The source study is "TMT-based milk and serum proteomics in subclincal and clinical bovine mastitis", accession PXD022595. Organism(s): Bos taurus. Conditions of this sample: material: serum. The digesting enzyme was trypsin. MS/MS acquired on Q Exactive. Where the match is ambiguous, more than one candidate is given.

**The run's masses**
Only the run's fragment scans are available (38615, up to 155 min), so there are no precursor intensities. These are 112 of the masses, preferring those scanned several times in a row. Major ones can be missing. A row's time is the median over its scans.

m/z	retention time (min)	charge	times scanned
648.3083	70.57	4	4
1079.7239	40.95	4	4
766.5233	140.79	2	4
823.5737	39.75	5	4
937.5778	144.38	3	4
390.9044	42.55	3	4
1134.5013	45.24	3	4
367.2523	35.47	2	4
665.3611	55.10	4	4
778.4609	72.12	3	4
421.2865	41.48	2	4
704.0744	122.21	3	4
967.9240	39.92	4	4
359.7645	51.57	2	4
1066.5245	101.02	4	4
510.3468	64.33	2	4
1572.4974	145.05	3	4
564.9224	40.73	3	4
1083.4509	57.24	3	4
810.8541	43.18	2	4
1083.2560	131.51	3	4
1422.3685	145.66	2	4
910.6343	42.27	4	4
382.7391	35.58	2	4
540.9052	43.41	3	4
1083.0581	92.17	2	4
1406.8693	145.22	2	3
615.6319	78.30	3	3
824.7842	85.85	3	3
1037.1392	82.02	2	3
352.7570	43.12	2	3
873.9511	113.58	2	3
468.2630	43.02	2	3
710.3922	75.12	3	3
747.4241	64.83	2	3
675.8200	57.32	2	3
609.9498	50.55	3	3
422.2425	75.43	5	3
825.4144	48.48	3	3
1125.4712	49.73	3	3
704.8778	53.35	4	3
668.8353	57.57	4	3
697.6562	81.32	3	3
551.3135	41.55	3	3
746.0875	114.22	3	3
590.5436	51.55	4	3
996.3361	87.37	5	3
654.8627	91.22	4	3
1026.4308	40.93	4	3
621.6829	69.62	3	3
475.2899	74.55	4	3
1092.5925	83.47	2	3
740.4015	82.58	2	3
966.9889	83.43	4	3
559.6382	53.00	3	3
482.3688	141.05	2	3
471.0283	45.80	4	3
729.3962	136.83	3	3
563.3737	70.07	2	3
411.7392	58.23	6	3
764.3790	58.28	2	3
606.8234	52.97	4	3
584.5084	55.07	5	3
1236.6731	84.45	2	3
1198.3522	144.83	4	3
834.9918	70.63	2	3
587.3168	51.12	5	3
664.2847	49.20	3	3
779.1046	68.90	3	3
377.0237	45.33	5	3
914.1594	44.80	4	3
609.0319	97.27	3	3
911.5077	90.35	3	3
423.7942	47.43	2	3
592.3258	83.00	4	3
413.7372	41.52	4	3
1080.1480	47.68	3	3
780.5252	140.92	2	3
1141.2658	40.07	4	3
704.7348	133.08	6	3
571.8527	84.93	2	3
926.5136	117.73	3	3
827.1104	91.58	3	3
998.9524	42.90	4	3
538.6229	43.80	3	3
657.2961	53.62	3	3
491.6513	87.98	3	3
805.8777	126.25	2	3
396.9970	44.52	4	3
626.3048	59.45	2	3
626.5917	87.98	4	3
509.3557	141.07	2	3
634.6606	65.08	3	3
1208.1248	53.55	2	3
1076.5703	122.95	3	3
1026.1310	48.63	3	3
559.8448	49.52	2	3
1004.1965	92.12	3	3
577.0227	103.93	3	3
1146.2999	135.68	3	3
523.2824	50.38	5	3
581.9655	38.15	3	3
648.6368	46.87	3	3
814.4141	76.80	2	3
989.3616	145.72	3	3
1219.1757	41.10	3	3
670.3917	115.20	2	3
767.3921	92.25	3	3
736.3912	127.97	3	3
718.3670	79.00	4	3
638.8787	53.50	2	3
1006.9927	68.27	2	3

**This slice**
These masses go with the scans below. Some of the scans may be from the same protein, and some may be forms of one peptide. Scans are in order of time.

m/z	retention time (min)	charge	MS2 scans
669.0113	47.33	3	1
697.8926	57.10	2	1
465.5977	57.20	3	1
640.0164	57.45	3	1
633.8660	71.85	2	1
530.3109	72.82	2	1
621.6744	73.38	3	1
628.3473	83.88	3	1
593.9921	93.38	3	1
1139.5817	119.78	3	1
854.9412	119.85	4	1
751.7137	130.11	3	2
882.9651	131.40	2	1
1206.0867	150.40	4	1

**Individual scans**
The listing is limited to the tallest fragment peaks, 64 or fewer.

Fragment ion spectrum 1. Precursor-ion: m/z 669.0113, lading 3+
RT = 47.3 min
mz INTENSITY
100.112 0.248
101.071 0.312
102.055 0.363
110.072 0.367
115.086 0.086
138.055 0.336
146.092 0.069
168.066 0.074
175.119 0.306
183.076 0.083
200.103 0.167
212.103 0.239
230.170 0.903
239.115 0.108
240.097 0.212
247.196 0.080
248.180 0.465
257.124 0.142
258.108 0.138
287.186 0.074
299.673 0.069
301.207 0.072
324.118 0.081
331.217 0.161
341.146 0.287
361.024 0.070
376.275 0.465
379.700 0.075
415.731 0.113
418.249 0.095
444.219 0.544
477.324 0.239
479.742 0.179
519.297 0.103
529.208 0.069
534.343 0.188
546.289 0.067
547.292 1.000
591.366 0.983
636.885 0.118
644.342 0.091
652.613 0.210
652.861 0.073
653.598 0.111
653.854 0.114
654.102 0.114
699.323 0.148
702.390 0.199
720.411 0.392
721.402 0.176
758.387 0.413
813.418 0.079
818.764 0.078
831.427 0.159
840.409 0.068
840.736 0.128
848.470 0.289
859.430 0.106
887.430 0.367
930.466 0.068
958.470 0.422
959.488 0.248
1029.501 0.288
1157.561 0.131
Best hit: (tmt)-TSEPNEAAQQEGGTK(tmt) - firm, 99%
Protein: N-acetylglucosamine-1-phosphotransferase subunit gamma (GNPTG, Q58CS8)
Fragment ions:
m/z 101.071: imm Q
m/z 102.055: imm E
m/z 200.103: internal AQ
m/z 212.103: internal PN
m/z 230.170: intact tag
m/z 240.097: internal QE-H2O
m/z 257.124: internal QQ
m/z 258.108: internal QE
m/z 331.217: b1
m/z 341.146: internal EPN
m/z 376.275: y1
m/z 415.731: y6-H2O 2+
m/z 418.249: b2
m/z 477.324: y2
m/z 519.297: a3
m/z 534.343: y3
m/z 547.292: b3
m/z 591.366: y4
m/z 644.342: b4
m/z 702.390: y5-H2O
m/z 720.411: y5
m/z 758.387: b5
m/z 848.470: y6
m/z 859.430: a6
m/z 887.430: b6
m/z 930.466: a7
m/z 958.470: b7
m/z 1029.501: b8
m/z 1157.561: b9

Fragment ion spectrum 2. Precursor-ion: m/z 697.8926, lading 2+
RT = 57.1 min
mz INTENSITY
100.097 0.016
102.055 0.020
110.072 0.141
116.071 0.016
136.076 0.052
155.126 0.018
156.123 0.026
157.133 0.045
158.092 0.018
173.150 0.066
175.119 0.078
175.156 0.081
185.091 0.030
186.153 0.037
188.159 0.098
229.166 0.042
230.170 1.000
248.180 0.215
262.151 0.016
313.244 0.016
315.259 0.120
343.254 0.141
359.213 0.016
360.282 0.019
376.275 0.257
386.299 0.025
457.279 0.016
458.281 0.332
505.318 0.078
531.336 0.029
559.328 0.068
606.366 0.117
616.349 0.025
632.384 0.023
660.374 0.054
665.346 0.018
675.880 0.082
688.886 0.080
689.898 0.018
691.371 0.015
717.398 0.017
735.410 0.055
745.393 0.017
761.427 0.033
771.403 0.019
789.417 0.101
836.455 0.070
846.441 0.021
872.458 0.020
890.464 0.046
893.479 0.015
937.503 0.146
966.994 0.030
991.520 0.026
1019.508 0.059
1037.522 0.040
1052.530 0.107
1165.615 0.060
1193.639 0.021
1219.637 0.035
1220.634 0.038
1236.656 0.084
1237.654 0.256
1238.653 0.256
Best hit: (tmt)-LDTTETEK(tmt) - firm, 99%
Protein: Protein HP-25 homolog 2 (Q2KIU3)
Fragment ions:
m/z 102.055: imm E
m/z 230.170: intact tag
m/z 315.259: a1
m/z 343.254: b1
m/z 376.275: y1
m/z 458.281: b2
m/z 505.318: y2
m/z 531.336: a3
m/z 559.328: b3
m/z 606.366: y3
m/z 632.384: a4
m/z 660.374: b4
m/z 688.886: prec-H2O 2+
m/z 717.398: y4-H2O
m/z 735.410: y4
m/z 761.427: a5
m/z 771.403: b5-H2O
m/z 789.417: b5
m/z 836.455: y5
m/z 872.458: b6-H2O
m/z 890.464: b6
m/z 937.503: y6
m/z 991.520: a7
m/z 1019.508: b7
m/z 1052.530: y7

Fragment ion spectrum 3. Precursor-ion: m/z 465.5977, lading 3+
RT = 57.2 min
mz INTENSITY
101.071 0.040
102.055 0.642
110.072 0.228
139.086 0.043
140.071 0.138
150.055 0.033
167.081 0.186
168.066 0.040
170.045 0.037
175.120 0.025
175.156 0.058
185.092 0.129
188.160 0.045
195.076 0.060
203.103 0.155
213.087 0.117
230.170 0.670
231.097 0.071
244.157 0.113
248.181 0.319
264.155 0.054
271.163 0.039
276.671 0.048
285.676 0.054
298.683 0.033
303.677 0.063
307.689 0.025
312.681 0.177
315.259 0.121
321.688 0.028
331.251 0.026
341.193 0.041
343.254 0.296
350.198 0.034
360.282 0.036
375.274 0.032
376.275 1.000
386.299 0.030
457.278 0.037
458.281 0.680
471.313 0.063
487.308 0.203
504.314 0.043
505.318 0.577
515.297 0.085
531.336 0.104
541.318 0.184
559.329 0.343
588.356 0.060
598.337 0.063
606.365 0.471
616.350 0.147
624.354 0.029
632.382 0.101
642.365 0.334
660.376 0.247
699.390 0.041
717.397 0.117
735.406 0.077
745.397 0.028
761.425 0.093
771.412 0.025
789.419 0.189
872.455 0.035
Same neutral mass as scan 2, at another charge and at about the same time. The peaks in common include scan 2's b2, b3, b4, b5, y1, y2, y3 and y4.
Best hit: (tmt)-LDTTETEK(tmt) - firm, 99%
Protein: Protein HP-25 homolog 2 (Q2KIU3)
Fragment ions:
m/z 102.055: imm E
m/z 185.092: internal TT-H2O
m/z 203.103: internal TT
m/z 213.087: internal TE-H2O
m/z 230.170: intact tag
m/z 231.097: internal TE
m/z 244.157: y2-H2O 2+
m/z 315.259: a1
m/z 343.254: b1
m/z 376.275: y1
m/z 458.281: b2
m/z 487.308: y2-H2O
m/z 505.318: y2
m/z 531.336: a3
m/z 541.318: b3-H2O
m/z 559.329: b3
m/z 588.356: y3-H2O
m/z 606.365: y3
m/z 632.382: a4
m/z 642.365: b4-H2O
m/z 660.376: b4
m/z 717.397: y4-H2O
m/z 735.406: y4
m/z 761.425: a5
m/z 771.412: b5-H2O
m/z 789.419: b5
m/z 872.455: b6-H2O

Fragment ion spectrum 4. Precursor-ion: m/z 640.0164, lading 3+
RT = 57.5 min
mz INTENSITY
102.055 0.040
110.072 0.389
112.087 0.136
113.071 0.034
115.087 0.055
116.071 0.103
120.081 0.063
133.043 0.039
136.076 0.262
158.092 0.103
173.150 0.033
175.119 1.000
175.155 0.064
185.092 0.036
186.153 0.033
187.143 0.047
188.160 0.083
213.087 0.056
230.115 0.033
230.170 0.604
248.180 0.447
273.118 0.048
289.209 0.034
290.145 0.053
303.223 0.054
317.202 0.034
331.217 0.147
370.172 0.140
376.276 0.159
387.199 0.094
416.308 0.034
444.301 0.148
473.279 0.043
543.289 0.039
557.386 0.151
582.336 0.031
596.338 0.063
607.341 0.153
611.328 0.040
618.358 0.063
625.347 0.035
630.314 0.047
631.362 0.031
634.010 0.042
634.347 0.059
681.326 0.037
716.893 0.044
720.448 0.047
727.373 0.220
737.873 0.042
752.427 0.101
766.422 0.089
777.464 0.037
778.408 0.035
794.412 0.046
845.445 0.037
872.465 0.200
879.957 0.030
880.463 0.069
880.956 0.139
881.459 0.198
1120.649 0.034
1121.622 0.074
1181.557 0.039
Best hit: (tmt)-TIIYGSGNRPSGVPDR - fair, 75%
Fragment ions:
m/z 112.087: imm R-NH3
m/z 136.076: imm Y
m/z 158.092: y1-NH3
m/z 175.119: y1
m/z 185.092: internal PS
m/z 213.087: internal PD
m/z 230.170: intact tag
m/z 273.118: y2-NH3
m/z 290.145: y2
m/z 303.223: a1
m/z 331.217: b1
m/z 370.172: y3-NH3
m/z 387.199: y3
m/z 416.308: a2
m/z 444.301: b2
m/z 543.289: y5
m/z 557.386: b3
m/z 596.338: b9 2+
m/z 630.314: y6
m/z 634.010: prec-H2O 3+
m/z 634.347: prec-H2O 3+ isotope
m/z 681.326: y13 2+
m/z 716.893: b12 2+
m/z 720.448: b4
m/z 727.373: y7
m/z 737.873: y14 2+
m/z 766.422: b13 2+
m/z 777.464: b5
m/z 794.412: y15 2+
m/z 872.465: b15 2+
m/z 1181.557: y12-NH3

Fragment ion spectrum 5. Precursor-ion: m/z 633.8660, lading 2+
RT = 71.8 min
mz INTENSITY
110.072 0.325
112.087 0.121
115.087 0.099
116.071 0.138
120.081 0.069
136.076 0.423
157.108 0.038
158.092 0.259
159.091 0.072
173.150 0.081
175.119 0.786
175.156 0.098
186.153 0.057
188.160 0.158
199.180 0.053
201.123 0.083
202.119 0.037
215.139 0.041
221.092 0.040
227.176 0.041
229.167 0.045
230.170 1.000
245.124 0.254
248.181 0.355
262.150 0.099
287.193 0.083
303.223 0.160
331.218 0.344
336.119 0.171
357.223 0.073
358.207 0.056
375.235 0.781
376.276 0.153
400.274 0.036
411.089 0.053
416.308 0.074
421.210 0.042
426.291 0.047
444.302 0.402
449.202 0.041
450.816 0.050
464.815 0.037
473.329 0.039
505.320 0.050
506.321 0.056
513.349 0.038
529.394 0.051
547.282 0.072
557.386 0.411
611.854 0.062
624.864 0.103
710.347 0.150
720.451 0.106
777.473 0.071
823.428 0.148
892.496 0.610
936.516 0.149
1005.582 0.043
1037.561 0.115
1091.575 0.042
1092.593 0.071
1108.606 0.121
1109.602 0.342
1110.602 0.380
Best hit: (tmt)-TLIYGDLSR - fair, 75%
Fragment ions:
m/z 112.087: imm R-NH3
m/z 136.076: imm Y
m/z 157.108: y1-H2O
m/z 158.092: y1-NH3
m/z 175.119: y1
m/z 199.180: internal LI-CO
m/z 201.123: internal LS
m/z 221.092: internal YG
m/z 227.176: internal LI
m/z 230.170: intact tag
m/z 245.124: y2-NH3
m/z 262.150: y2
m/z 303.223: a1
m/z 331.218: b1
m/z 336.119: internal YGD
m/z 357.223: y3-H2O
m/z 358.207: y3-NH3
m/z 375.235: y3
m/z 416.308: a2
m/z 426.291: b2-H2O
m/z 444.302: b2
m/z 449.202: internal IYGD
m/z 529.394: a3
m/z 547.282: y5
m/z 557.386: b3
m/z 624.864: prec-H2O 2+
m/z 710.347: y6
m/z 720.451: b4
m/z 777.473: b5
m/z 823.428: y7
m/z 892.496: b6
m/z 936.516: y8
m/z 1005.582: b7

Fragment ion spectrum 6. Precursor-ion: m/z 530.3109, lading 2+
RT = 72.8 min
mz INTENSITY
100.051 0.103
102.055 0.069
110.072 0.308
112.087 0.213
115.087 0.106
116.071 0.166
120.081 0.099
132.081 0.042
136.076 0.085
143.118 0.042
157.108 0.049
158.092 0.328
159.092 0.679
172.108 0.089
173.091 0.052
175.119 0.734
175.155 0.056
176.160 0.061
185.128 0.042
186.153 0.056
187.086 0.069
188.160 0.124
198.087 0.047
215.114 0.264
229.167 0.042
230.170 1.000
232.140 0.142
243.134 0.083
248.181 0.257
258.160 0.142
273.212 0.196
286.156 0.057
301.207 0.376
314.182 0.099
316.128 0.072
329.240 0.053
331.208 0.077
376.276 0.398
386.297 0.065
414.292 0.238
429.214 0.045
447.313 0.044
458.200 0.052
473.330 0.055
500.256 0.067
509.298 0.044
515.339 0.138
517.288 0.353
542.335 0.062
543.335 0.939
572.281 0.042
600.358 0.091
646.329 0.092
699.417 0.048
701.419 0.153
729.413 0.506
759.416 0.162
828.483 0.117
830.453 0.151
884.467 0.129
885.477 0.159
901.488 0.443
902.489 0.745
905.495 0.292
Best hit: (tmt)-ALEREGR - tentative, 60%
Protein: Myosin phosphatase Rho interacting protein (MPRIP, A0A3Q1NK54), if the peptide is right
Fragment ions:
m/z 102.055: imm E
m/z 112.087: imm R-NH3
m/z 157.108: y1-H2O
m/z 158.092: y1-NH3
m/z 175.119: y1
m/z 215.114: y2-NH3
m/z 230.170: intact tag
m/z 232.140: y2
m/z 273.212: a1
m/z 301.207: b1
m/z 386.297: a2
m/z 414.292: b2
m/z 500.256: y4-NH3
m/z 515.339: a3
m/z 517.288: y4
m/z 543.335: b3
m/z 646.329: y5
m/z 759.416: y6
m/z 828.483: b5

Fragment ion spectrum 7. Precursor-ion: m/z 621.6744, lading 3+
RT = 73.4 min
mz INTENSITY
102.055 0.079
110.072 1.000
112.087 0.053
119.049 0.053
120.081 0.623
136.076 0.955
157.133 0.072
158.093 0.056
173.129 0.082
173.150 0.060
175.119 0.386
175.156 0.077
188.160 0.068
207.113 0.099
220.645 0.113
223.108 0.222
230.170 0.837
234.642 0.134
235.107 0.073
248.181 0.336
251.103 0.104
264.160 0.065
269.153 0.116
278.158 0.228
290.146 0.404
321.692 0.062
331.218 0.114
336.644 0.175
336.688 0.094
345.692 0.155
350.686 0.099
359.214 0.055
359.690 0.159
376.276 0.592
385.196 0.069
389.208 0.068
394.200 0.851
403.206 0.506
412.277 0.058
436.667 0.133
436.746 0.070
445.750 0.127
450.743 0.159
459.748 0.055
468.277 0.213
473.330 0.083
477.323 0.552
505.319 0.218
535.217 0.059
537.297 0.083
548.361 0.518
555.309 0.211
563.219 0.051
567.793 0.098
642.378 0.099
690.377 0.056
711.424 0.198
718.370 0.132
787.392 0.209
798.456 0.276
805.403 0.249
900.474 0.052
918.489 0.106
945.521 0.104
Best hit: (tmt)-THSYSIFSYATK(tmt) - firm, 99%
Protein: Pentraxin family member (CRP, C4T8B4)
Fragment ions:
m/z 110.072: imm H
m/z 120.081: imm F
m/z 136.076: imm Y
m/z 207.113: internal FS-CO
m/z 223.108: internal SY-CO
m/z 230.170: intact tag
m/z 234.642: b2 2+
m/z 235.107: internal FS
m/z 251.103: internal SY
m/z 269.153: b3-H2O 2+
m/z 278.158: b3 2+
m/z 331.218: b1
m/z 350.686: b4-H2O 2+
m/z 359.690: b4 2+
m/z 376.276: y1
m/z 394.200: b5-H2O 2+
m/z 403.206: b5 2+
m/z 450.743: b6-H2O 2+
m/z 459.748: b6 2+
m/z 468.277: b2
m/z 477.323: y2
m/z 537.297: b3-H2O
m/z 548.361: y3
m/z 555.309: b3
m/z 567.793: b8-H2O 2+
m/z 690.377: a4
m/z 711.424: y4
m/z 718.370: b4
m/z 787.392: b5-H2O
m/z 798.456: y5
m/z 805.403: b5
m/z 900.474: b6-H2O
m/z 918.489: b6
m/z 945.521: y6

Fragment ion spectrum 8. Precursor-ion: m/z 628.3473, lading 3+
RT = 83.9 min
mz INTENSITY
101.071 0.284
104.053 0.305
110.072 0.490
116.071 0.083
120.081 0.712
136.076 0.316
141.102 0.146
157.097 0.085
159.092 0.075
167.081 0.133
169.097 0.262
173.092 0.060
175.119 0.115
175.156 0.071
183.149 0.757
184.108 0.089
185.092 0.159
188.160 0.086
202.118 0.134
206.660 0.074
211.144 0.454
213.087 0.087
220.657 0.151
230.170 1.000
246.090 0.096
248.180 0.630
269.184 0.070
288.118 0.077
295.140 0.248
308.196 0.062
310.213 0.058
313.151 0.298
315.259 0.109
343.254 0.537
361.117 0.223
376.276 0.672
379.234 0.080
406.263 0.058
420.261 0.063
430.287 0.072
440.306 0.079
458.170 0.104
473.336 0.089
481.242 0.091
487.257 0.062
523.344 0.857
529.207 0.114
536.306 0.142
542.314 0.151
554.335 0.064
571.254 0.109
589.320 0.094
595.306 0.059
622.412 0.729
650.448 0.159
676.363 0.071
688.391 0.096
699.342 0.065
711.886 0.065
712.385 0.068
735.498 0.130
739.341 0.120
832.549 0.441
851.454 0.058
Best hit: MNDPLPAPSQPIVFK(tmt) - firm, 99%
Protein: Protein HP-25 homolog 2 (Q2KIU3)
Fragment ions:
m/z 101.071: imm Q
m/z 104.053: imm M
m/z 120.081: imm F
m/z 230.170: intact tag
m/z 246.090: b2
m/z 295.140: internal PSQ-H2O
m/z 308.196: internal PLP
m/z 310.213: internal PIV
m/z 313.151: internal PSQ
m/z 361.117: b3
m/z 376.276: y1
m/z 379.234: internal PLPA
m/z 458.170: b4
m/z 481.242: internal PAPSQ
m/z 523.344: y2
m/z 571.254: b5
m/z 622.412: y3
m/z 735.498: y4
m/z 739.341: b7
m/z 832.549: y5

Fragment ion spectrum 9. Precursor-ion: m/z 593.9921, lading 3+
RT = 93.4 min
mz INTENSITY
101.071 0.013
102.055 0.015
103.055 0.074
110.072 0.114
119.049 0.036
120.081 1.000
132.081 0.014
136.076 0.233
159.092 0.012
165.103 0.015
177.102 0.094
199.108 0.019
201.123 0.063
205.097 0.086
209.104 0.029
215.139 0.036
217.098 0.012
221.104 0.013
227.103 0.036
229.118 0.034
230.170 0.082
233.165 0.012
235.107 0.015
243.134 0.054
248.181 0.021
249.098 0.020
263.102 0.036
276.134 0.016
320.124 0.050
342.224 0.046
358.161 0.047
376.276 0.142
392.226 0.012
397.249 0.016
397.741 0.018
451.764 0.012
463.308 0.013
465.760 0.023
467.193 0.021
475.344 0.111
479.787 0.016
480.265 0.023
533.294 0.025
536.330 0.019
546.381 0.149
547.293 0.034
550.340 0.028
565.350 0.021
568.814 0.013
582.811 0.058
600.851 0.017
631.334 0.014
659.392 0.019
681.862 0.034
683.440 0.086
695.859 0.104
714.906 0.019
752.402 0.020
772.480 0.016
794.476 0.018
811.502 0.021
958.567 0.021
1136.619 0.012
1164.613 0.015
Best hit: FGFDIELFQHAVK(tmt) - firm, 99%
Protein: Protein HP-25 homolog 2 (Q2KIU3)
Fragment ions:
m/z 101.071: imm Q
m/z 102.055: imm E
m/z 110.072: imm H
m/z 120.081: imm F
m/z 177.102: a2
m/z 201.123: internal DI-CO
m/z 205.097: b2
m/z 209.104: internal HA
m/z 215.139: internal IE-CO
m/z 229.118: internal DI
m/z 230.170: intact tag
m/z 235.107: internal FD-CO
m/z 243.134: internal IE
m/z 263.102: internal FD
m/z 276.134: internal FQ
m/z 320.124: internal GFD
m/z 342.224: y4 2+
m/z 358.161: internal DIE
m/z 376.276: y1
m/z 397.741: y5-NH3 2+
m/z 467.193: b4
m/z 475.344: y2
m/z 479.787: y6 2+
m/z 536.330: y7 2+
m/z 546.381: y3
m/z 600.851: y8 2+
m/z 683.440: y4
m/z 714.906: y10 2+
m/z 794.476: y5-NH3
m/z 811.502: y5
m/z 958.567: y6

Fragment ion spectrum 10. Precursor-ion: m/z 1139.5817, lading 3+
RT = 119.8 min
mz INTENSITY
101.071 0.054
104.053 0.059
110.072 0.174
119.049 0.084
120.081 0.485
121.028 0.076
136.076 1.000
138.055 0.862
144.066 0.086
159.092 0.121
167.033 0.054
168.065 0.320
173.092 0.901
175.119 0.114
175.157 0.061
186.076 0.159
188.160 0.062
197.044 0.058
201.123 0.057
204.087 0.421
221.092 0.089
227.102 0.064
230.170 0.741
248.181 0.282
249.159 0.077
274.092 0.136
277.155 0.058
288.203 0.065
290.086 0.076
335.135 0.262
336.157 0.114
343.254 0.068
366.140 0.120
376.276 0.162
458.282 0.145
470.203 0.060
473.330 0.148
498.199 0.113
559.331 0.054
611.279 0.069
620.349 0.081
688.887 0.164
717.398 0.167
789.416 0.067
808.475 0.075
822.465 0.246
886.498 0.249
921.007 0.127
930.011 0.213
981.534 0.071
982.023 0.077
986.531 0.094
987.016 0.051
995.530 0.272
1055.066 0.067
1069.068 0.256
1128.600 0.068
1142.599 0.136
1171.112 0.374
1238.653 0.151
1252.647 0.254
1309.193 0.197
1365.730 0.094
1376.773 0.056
Best hit: (tmt)-LDTTETEK(tmt)GPIQSMFFGYLLYGNYP(ox)G selected as M+1 - good, 95%
Protein: Protein HP-25 homolog 2 (Q2KIU3)
Fragment ions:
m/z 101.071: imm Q
m/z 104.053: imm M
m/z 120.081: imm F
m/z 136.076: imm Y
m/z 221.092: internal GY
m/z 230.170: intact tag
m/z 249.159: internal YL-CO
m/z 277.155: internal YL
m/z 335.135: internal YGN
m/z 343.254: b1
m/z 458.282: b2
m/z 498.199: internal YGNY
m/z 559.331: b3
m/z 688.887: b8 2+
m/z 717.398: b9 2+
m/z 789.416: b5
m/z 822.465: b11 2+
m/z 886.498: b12 2+
m/z 921.007: b13-H2O 2+
m/z 930.011: b13 2+
m/z 986.531: b14-H2O 2+
m/z 987.016: b14-NH3 2+
m/z 995.530: b14 2+
m/z 1069.068: b15 2+
m/z 1142.599: b16 2+
m/z 1171.112: b17 2+
m/z 1252.647: b18 2+
m/z 1309.193: b19 2+
m/z 1365.730: b20 2+
m/z 1376.773: b8

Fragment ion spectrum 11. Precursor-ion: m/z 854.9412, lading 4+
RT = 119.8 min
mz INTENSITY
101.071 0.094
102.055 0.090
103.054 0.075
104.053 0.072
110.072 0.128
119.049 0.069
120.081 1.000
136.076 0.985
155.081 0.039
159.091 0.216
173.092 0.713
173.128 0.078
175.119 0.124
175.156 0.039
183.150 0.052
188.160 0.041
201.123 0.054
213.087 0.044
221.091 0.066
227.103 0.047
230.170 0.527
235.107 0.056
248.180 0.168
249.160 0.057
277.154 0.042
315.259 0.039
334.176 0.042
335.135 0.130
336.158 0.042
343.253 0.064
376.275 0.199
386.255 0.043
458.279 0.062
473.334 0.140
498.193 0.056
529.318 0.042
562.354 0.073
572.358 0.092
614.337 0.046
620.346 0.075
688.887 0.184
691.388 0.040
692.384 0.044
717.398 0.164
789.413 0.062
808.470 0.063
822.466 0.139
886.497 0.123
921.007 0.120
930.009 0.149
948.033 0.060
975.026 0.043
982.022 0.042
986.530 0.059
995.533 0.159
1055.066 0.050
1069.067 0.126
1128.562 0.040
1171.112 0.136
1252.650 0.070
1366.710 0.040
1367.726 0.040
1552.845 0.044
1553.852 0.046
Best hit: (tmt)-LDTTETEK(tmt)GPIQSM(ox)FFGYLLYGNYPG selected as M+1 - fair, 70% or (tmt)-LDTTETEK(tmt)GPIQSMFFGYLLYGNYP(ox)G selected as M+1 - speculative, 15%
Protein: Protein HP-25 homolog 2 (Q2KIU3)
Fragment ions, taking the likeliest candidate:
m/z 101.071: imm Q
m/z 102.055: imm E
m/z 104.053: imm M
m/z 120.081: imm F
m/z 136.076: imm Y
m/z 155.081: y2-H2O
m/z 173.092: y2
m/z 221.091: internal GY
m/z 230.170: intact tag
m/z 249.160: internal YL-CO
m/z 277.154: internal YL
m/z 315.259: a1
m/z 334.176: internal GYL
m/z 335.135: internal YGN
m/z 336.158: y3
m/z 343.253: b1
m/z 458.279: b2
m/z 688.887: b8 2+
m/z 717.398: b9 2+
m/z 789.413: b5
m/z 822.466: b11 2+
m/z 886.497: b12 2+
m/z 921.007: b13-H2O 2+
m/z 930.009: b13 2+

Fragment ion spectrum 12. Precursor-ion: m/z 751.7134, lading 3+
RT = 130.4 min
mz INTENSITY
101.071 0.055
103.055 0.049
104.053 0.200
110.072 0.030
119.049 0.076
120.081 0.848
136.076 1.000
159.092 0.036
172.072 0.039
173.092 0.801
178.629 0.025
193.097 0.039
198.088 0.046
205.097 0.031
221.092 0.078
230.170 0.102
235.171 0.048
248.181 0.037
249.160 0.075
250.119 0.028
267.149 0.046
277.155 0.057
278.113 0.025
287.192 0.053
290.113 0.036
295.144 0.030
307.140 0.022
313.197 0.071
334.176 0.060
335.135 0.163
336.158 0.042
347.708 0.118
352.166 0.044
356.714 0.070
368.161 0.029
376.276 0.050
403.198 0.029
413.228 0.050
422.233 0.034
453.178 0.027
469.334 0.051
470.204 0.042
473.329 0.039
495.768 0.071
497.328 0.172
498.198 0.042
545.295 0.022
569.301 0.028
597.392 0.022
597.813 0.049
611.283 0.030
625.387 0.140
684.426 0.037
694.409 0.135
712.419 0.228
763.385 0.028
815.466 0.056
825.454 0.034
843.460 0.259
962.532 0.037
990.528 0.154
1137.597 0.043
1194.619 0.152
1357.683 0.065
Best hit: (tmt)-GPIQSMFFGYLLYGNYPG - firm, 99%
Protein: Protein HP-25 homolog 2 (Q2KIU3)
Fragment ions:
m/z 101.071: imm Q
m/z 104.053: imm M
m/z 120.081: imm F
m/z 136.076: imm Y
m/z 172.072: internal GN
m/z 173.092: y2
m/z 193.097: internal GY-CO
m/z 205.097: internal FG
m/z 221.092: internal GY
m/z 230.170: intact tag
m/z 249.160: internal YL-CO
m/z 250.119: internal NY-CO
m/z 267.149: internal FF-CO
m/z 277.155: internal YL
m/z 278.113: internal NY
m/z 287.192: b1
m/z 295.144: internal FF
m/z 334.176: internal GYL
m/z 335.135: internal YGN
m/z 336.158: y3
m/z 352.166: internal FFG
m/z 368.161: internal FGY
m/z 469.334: a3
m/z 497.328: b3
m/z 498.198: internal YGNY
m/z 597.392: a4
m/z 625.387: b4
m/z 684.426: a5
m/z 694.409: b5-H2O
m/z 712.419: b5
m/z 815.466: a6
m/z 825.454: b6-H2O
m/z 843.460: b6
m/z 962.532: a7
m/z 990.528: b7
m/z 1137.597: b8
m/z 1194.619: b9
m/z 1357.683: b10

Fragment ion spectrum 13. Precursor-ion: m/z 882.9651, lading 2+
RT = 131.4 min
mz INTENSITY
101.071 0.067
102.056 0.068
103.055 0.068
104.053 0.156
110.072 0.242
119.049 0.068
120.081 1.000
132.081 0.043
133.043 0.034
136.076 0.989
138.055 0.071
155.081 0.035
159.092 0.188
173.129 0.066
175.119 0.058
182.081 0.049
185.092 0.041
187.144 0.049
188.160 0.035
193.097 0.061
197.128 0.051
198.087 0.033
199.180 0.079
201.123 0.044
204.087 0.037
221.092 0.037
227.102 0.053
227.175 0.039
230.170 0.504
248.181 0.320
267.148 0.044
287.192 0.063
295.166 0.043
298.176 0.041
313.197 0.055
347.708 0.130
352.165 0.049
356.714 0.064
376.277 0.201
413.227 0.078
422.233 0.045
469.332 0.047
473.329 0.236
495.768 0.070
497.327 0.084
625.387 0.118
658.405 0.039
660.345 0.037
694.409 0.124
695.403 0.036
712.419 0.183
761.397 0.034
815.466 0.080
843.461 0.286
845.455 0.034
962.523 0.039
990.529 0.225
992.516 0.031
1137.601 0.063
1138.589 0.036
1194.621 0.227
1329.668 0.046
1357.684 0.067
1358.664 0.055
Against scan 12, the neutral mass is about 488.20 Da lighter. The peaks in common include that scan's b3, b4, b5, b6, b7, b8, b9 and b10.
Best hit: (tmt)-GPIQSMFFGYLLY - firm, 99%
Protein: Protein HP-25 homolog 2 (Q2KIU3)
Fragment ions:
m/z 101.071: imm Q
m/z 104.053: imm M
m/z 120.081: imm F
m/z 136.076: imm Y
m/z 182.081: y1
m/z 193.097: internal GY-CO
m/z 199.180: internal LL-CO
m/z 221.092: internal GY
m/z 227.175: internal LL
m/z 230.170: intact tag
m/z 287.192: b1
m/z 295.166: y2
m/z 352.165: internal FFG
m/z 469.332: a3
m/z 497.327: b3
m/z 625.387: b4
m/z 694.409: b5-H2O
m/z 712.419: b5
m/z 815.466: a6
m/z 843.461: b6
m/z 990.529: b7
m/z 1137.601: b8
m/z 1194.621: b9
m/z 1357.684: b10

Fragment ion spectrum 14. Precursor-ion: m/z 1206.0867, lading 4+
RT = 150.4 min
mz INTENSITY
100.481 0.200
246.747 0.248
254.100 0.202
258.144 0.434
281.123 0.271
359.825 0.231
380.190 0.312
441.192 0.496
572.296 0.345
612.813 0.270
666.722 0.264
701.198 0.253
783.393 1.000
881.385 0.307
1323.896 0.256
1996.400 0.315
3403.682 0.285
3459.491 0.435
Best hit: no reliable match

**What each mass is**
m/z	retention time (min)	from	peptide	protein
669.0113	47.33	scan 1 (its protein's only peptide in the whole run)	(tmt)-TSEPNEAAQQEGGTK(tmt)	GNPTG (rests on one peptide)
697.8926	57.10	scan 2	(tmt)-LDTTETEK(tmt)	Protein HP-25 homolog 2 (Q2KIU3)
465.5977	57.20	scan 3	(tmt)-LDTTETEK(tmt)	Protein HP-25 homolog 2 (Q2KIU3)
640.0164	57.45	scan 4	(tmt)-TIIYGSGNRPSGVPDR (uncertain)	-
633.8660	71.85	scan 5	(tmt)-TLIYGDLSR (uncertain)	-
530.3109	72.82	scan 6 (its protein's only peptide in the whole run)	(tmt)-ALEREGR (uncertain)	MPRIP, if the peptide is right (rests on one peptide)
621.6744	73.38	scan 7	(tmt)-THSYSIFSYATK(tmt)	CRP
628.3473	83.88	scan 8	MNDPLPAPSQPIVFK(tmt)	Protein HP-25 homolog 2 (Q2KIU3)
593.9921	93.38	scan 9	FGFDIELFQHAVK(tmt)	Protein HP-25 homolog 2 (Q2KIU3)
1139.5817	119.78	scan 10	(tmt)-LDTTETEK(tmt)GPIQSMFFGYLLYGNYP(ox)G selected as M+1	Protein HP-25 homolog 2 (Q2KIU3)
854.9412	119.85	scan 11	(tmt)-LDTTETEK(tmt)GPIQSM(ox)FFGYLLYGNYPG selected as M+1 (site uncertain)	Protein HP-25 homolog 2 (Q2KIU3)
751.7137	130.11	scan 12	(tmt)-GPIQSMFFGYLLYGNYPG	Protein HP-25 homolog 2 (Q2KIU3)
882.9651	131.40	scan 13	(tmt)-GPIQSMFFGYLLY	Protein HP-25 homolog 2 (Q2KIU3)
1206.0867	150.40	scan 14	unlabelled	-

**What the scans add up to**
- Scans 2, 3, 8, 9, 10, 11, 12 and 13: 6 peptides of Protein HP-25 homolog 2 (Q2KIU3). These scans cover residues 93-107, 134-146 and 190-215 of its 215 residues.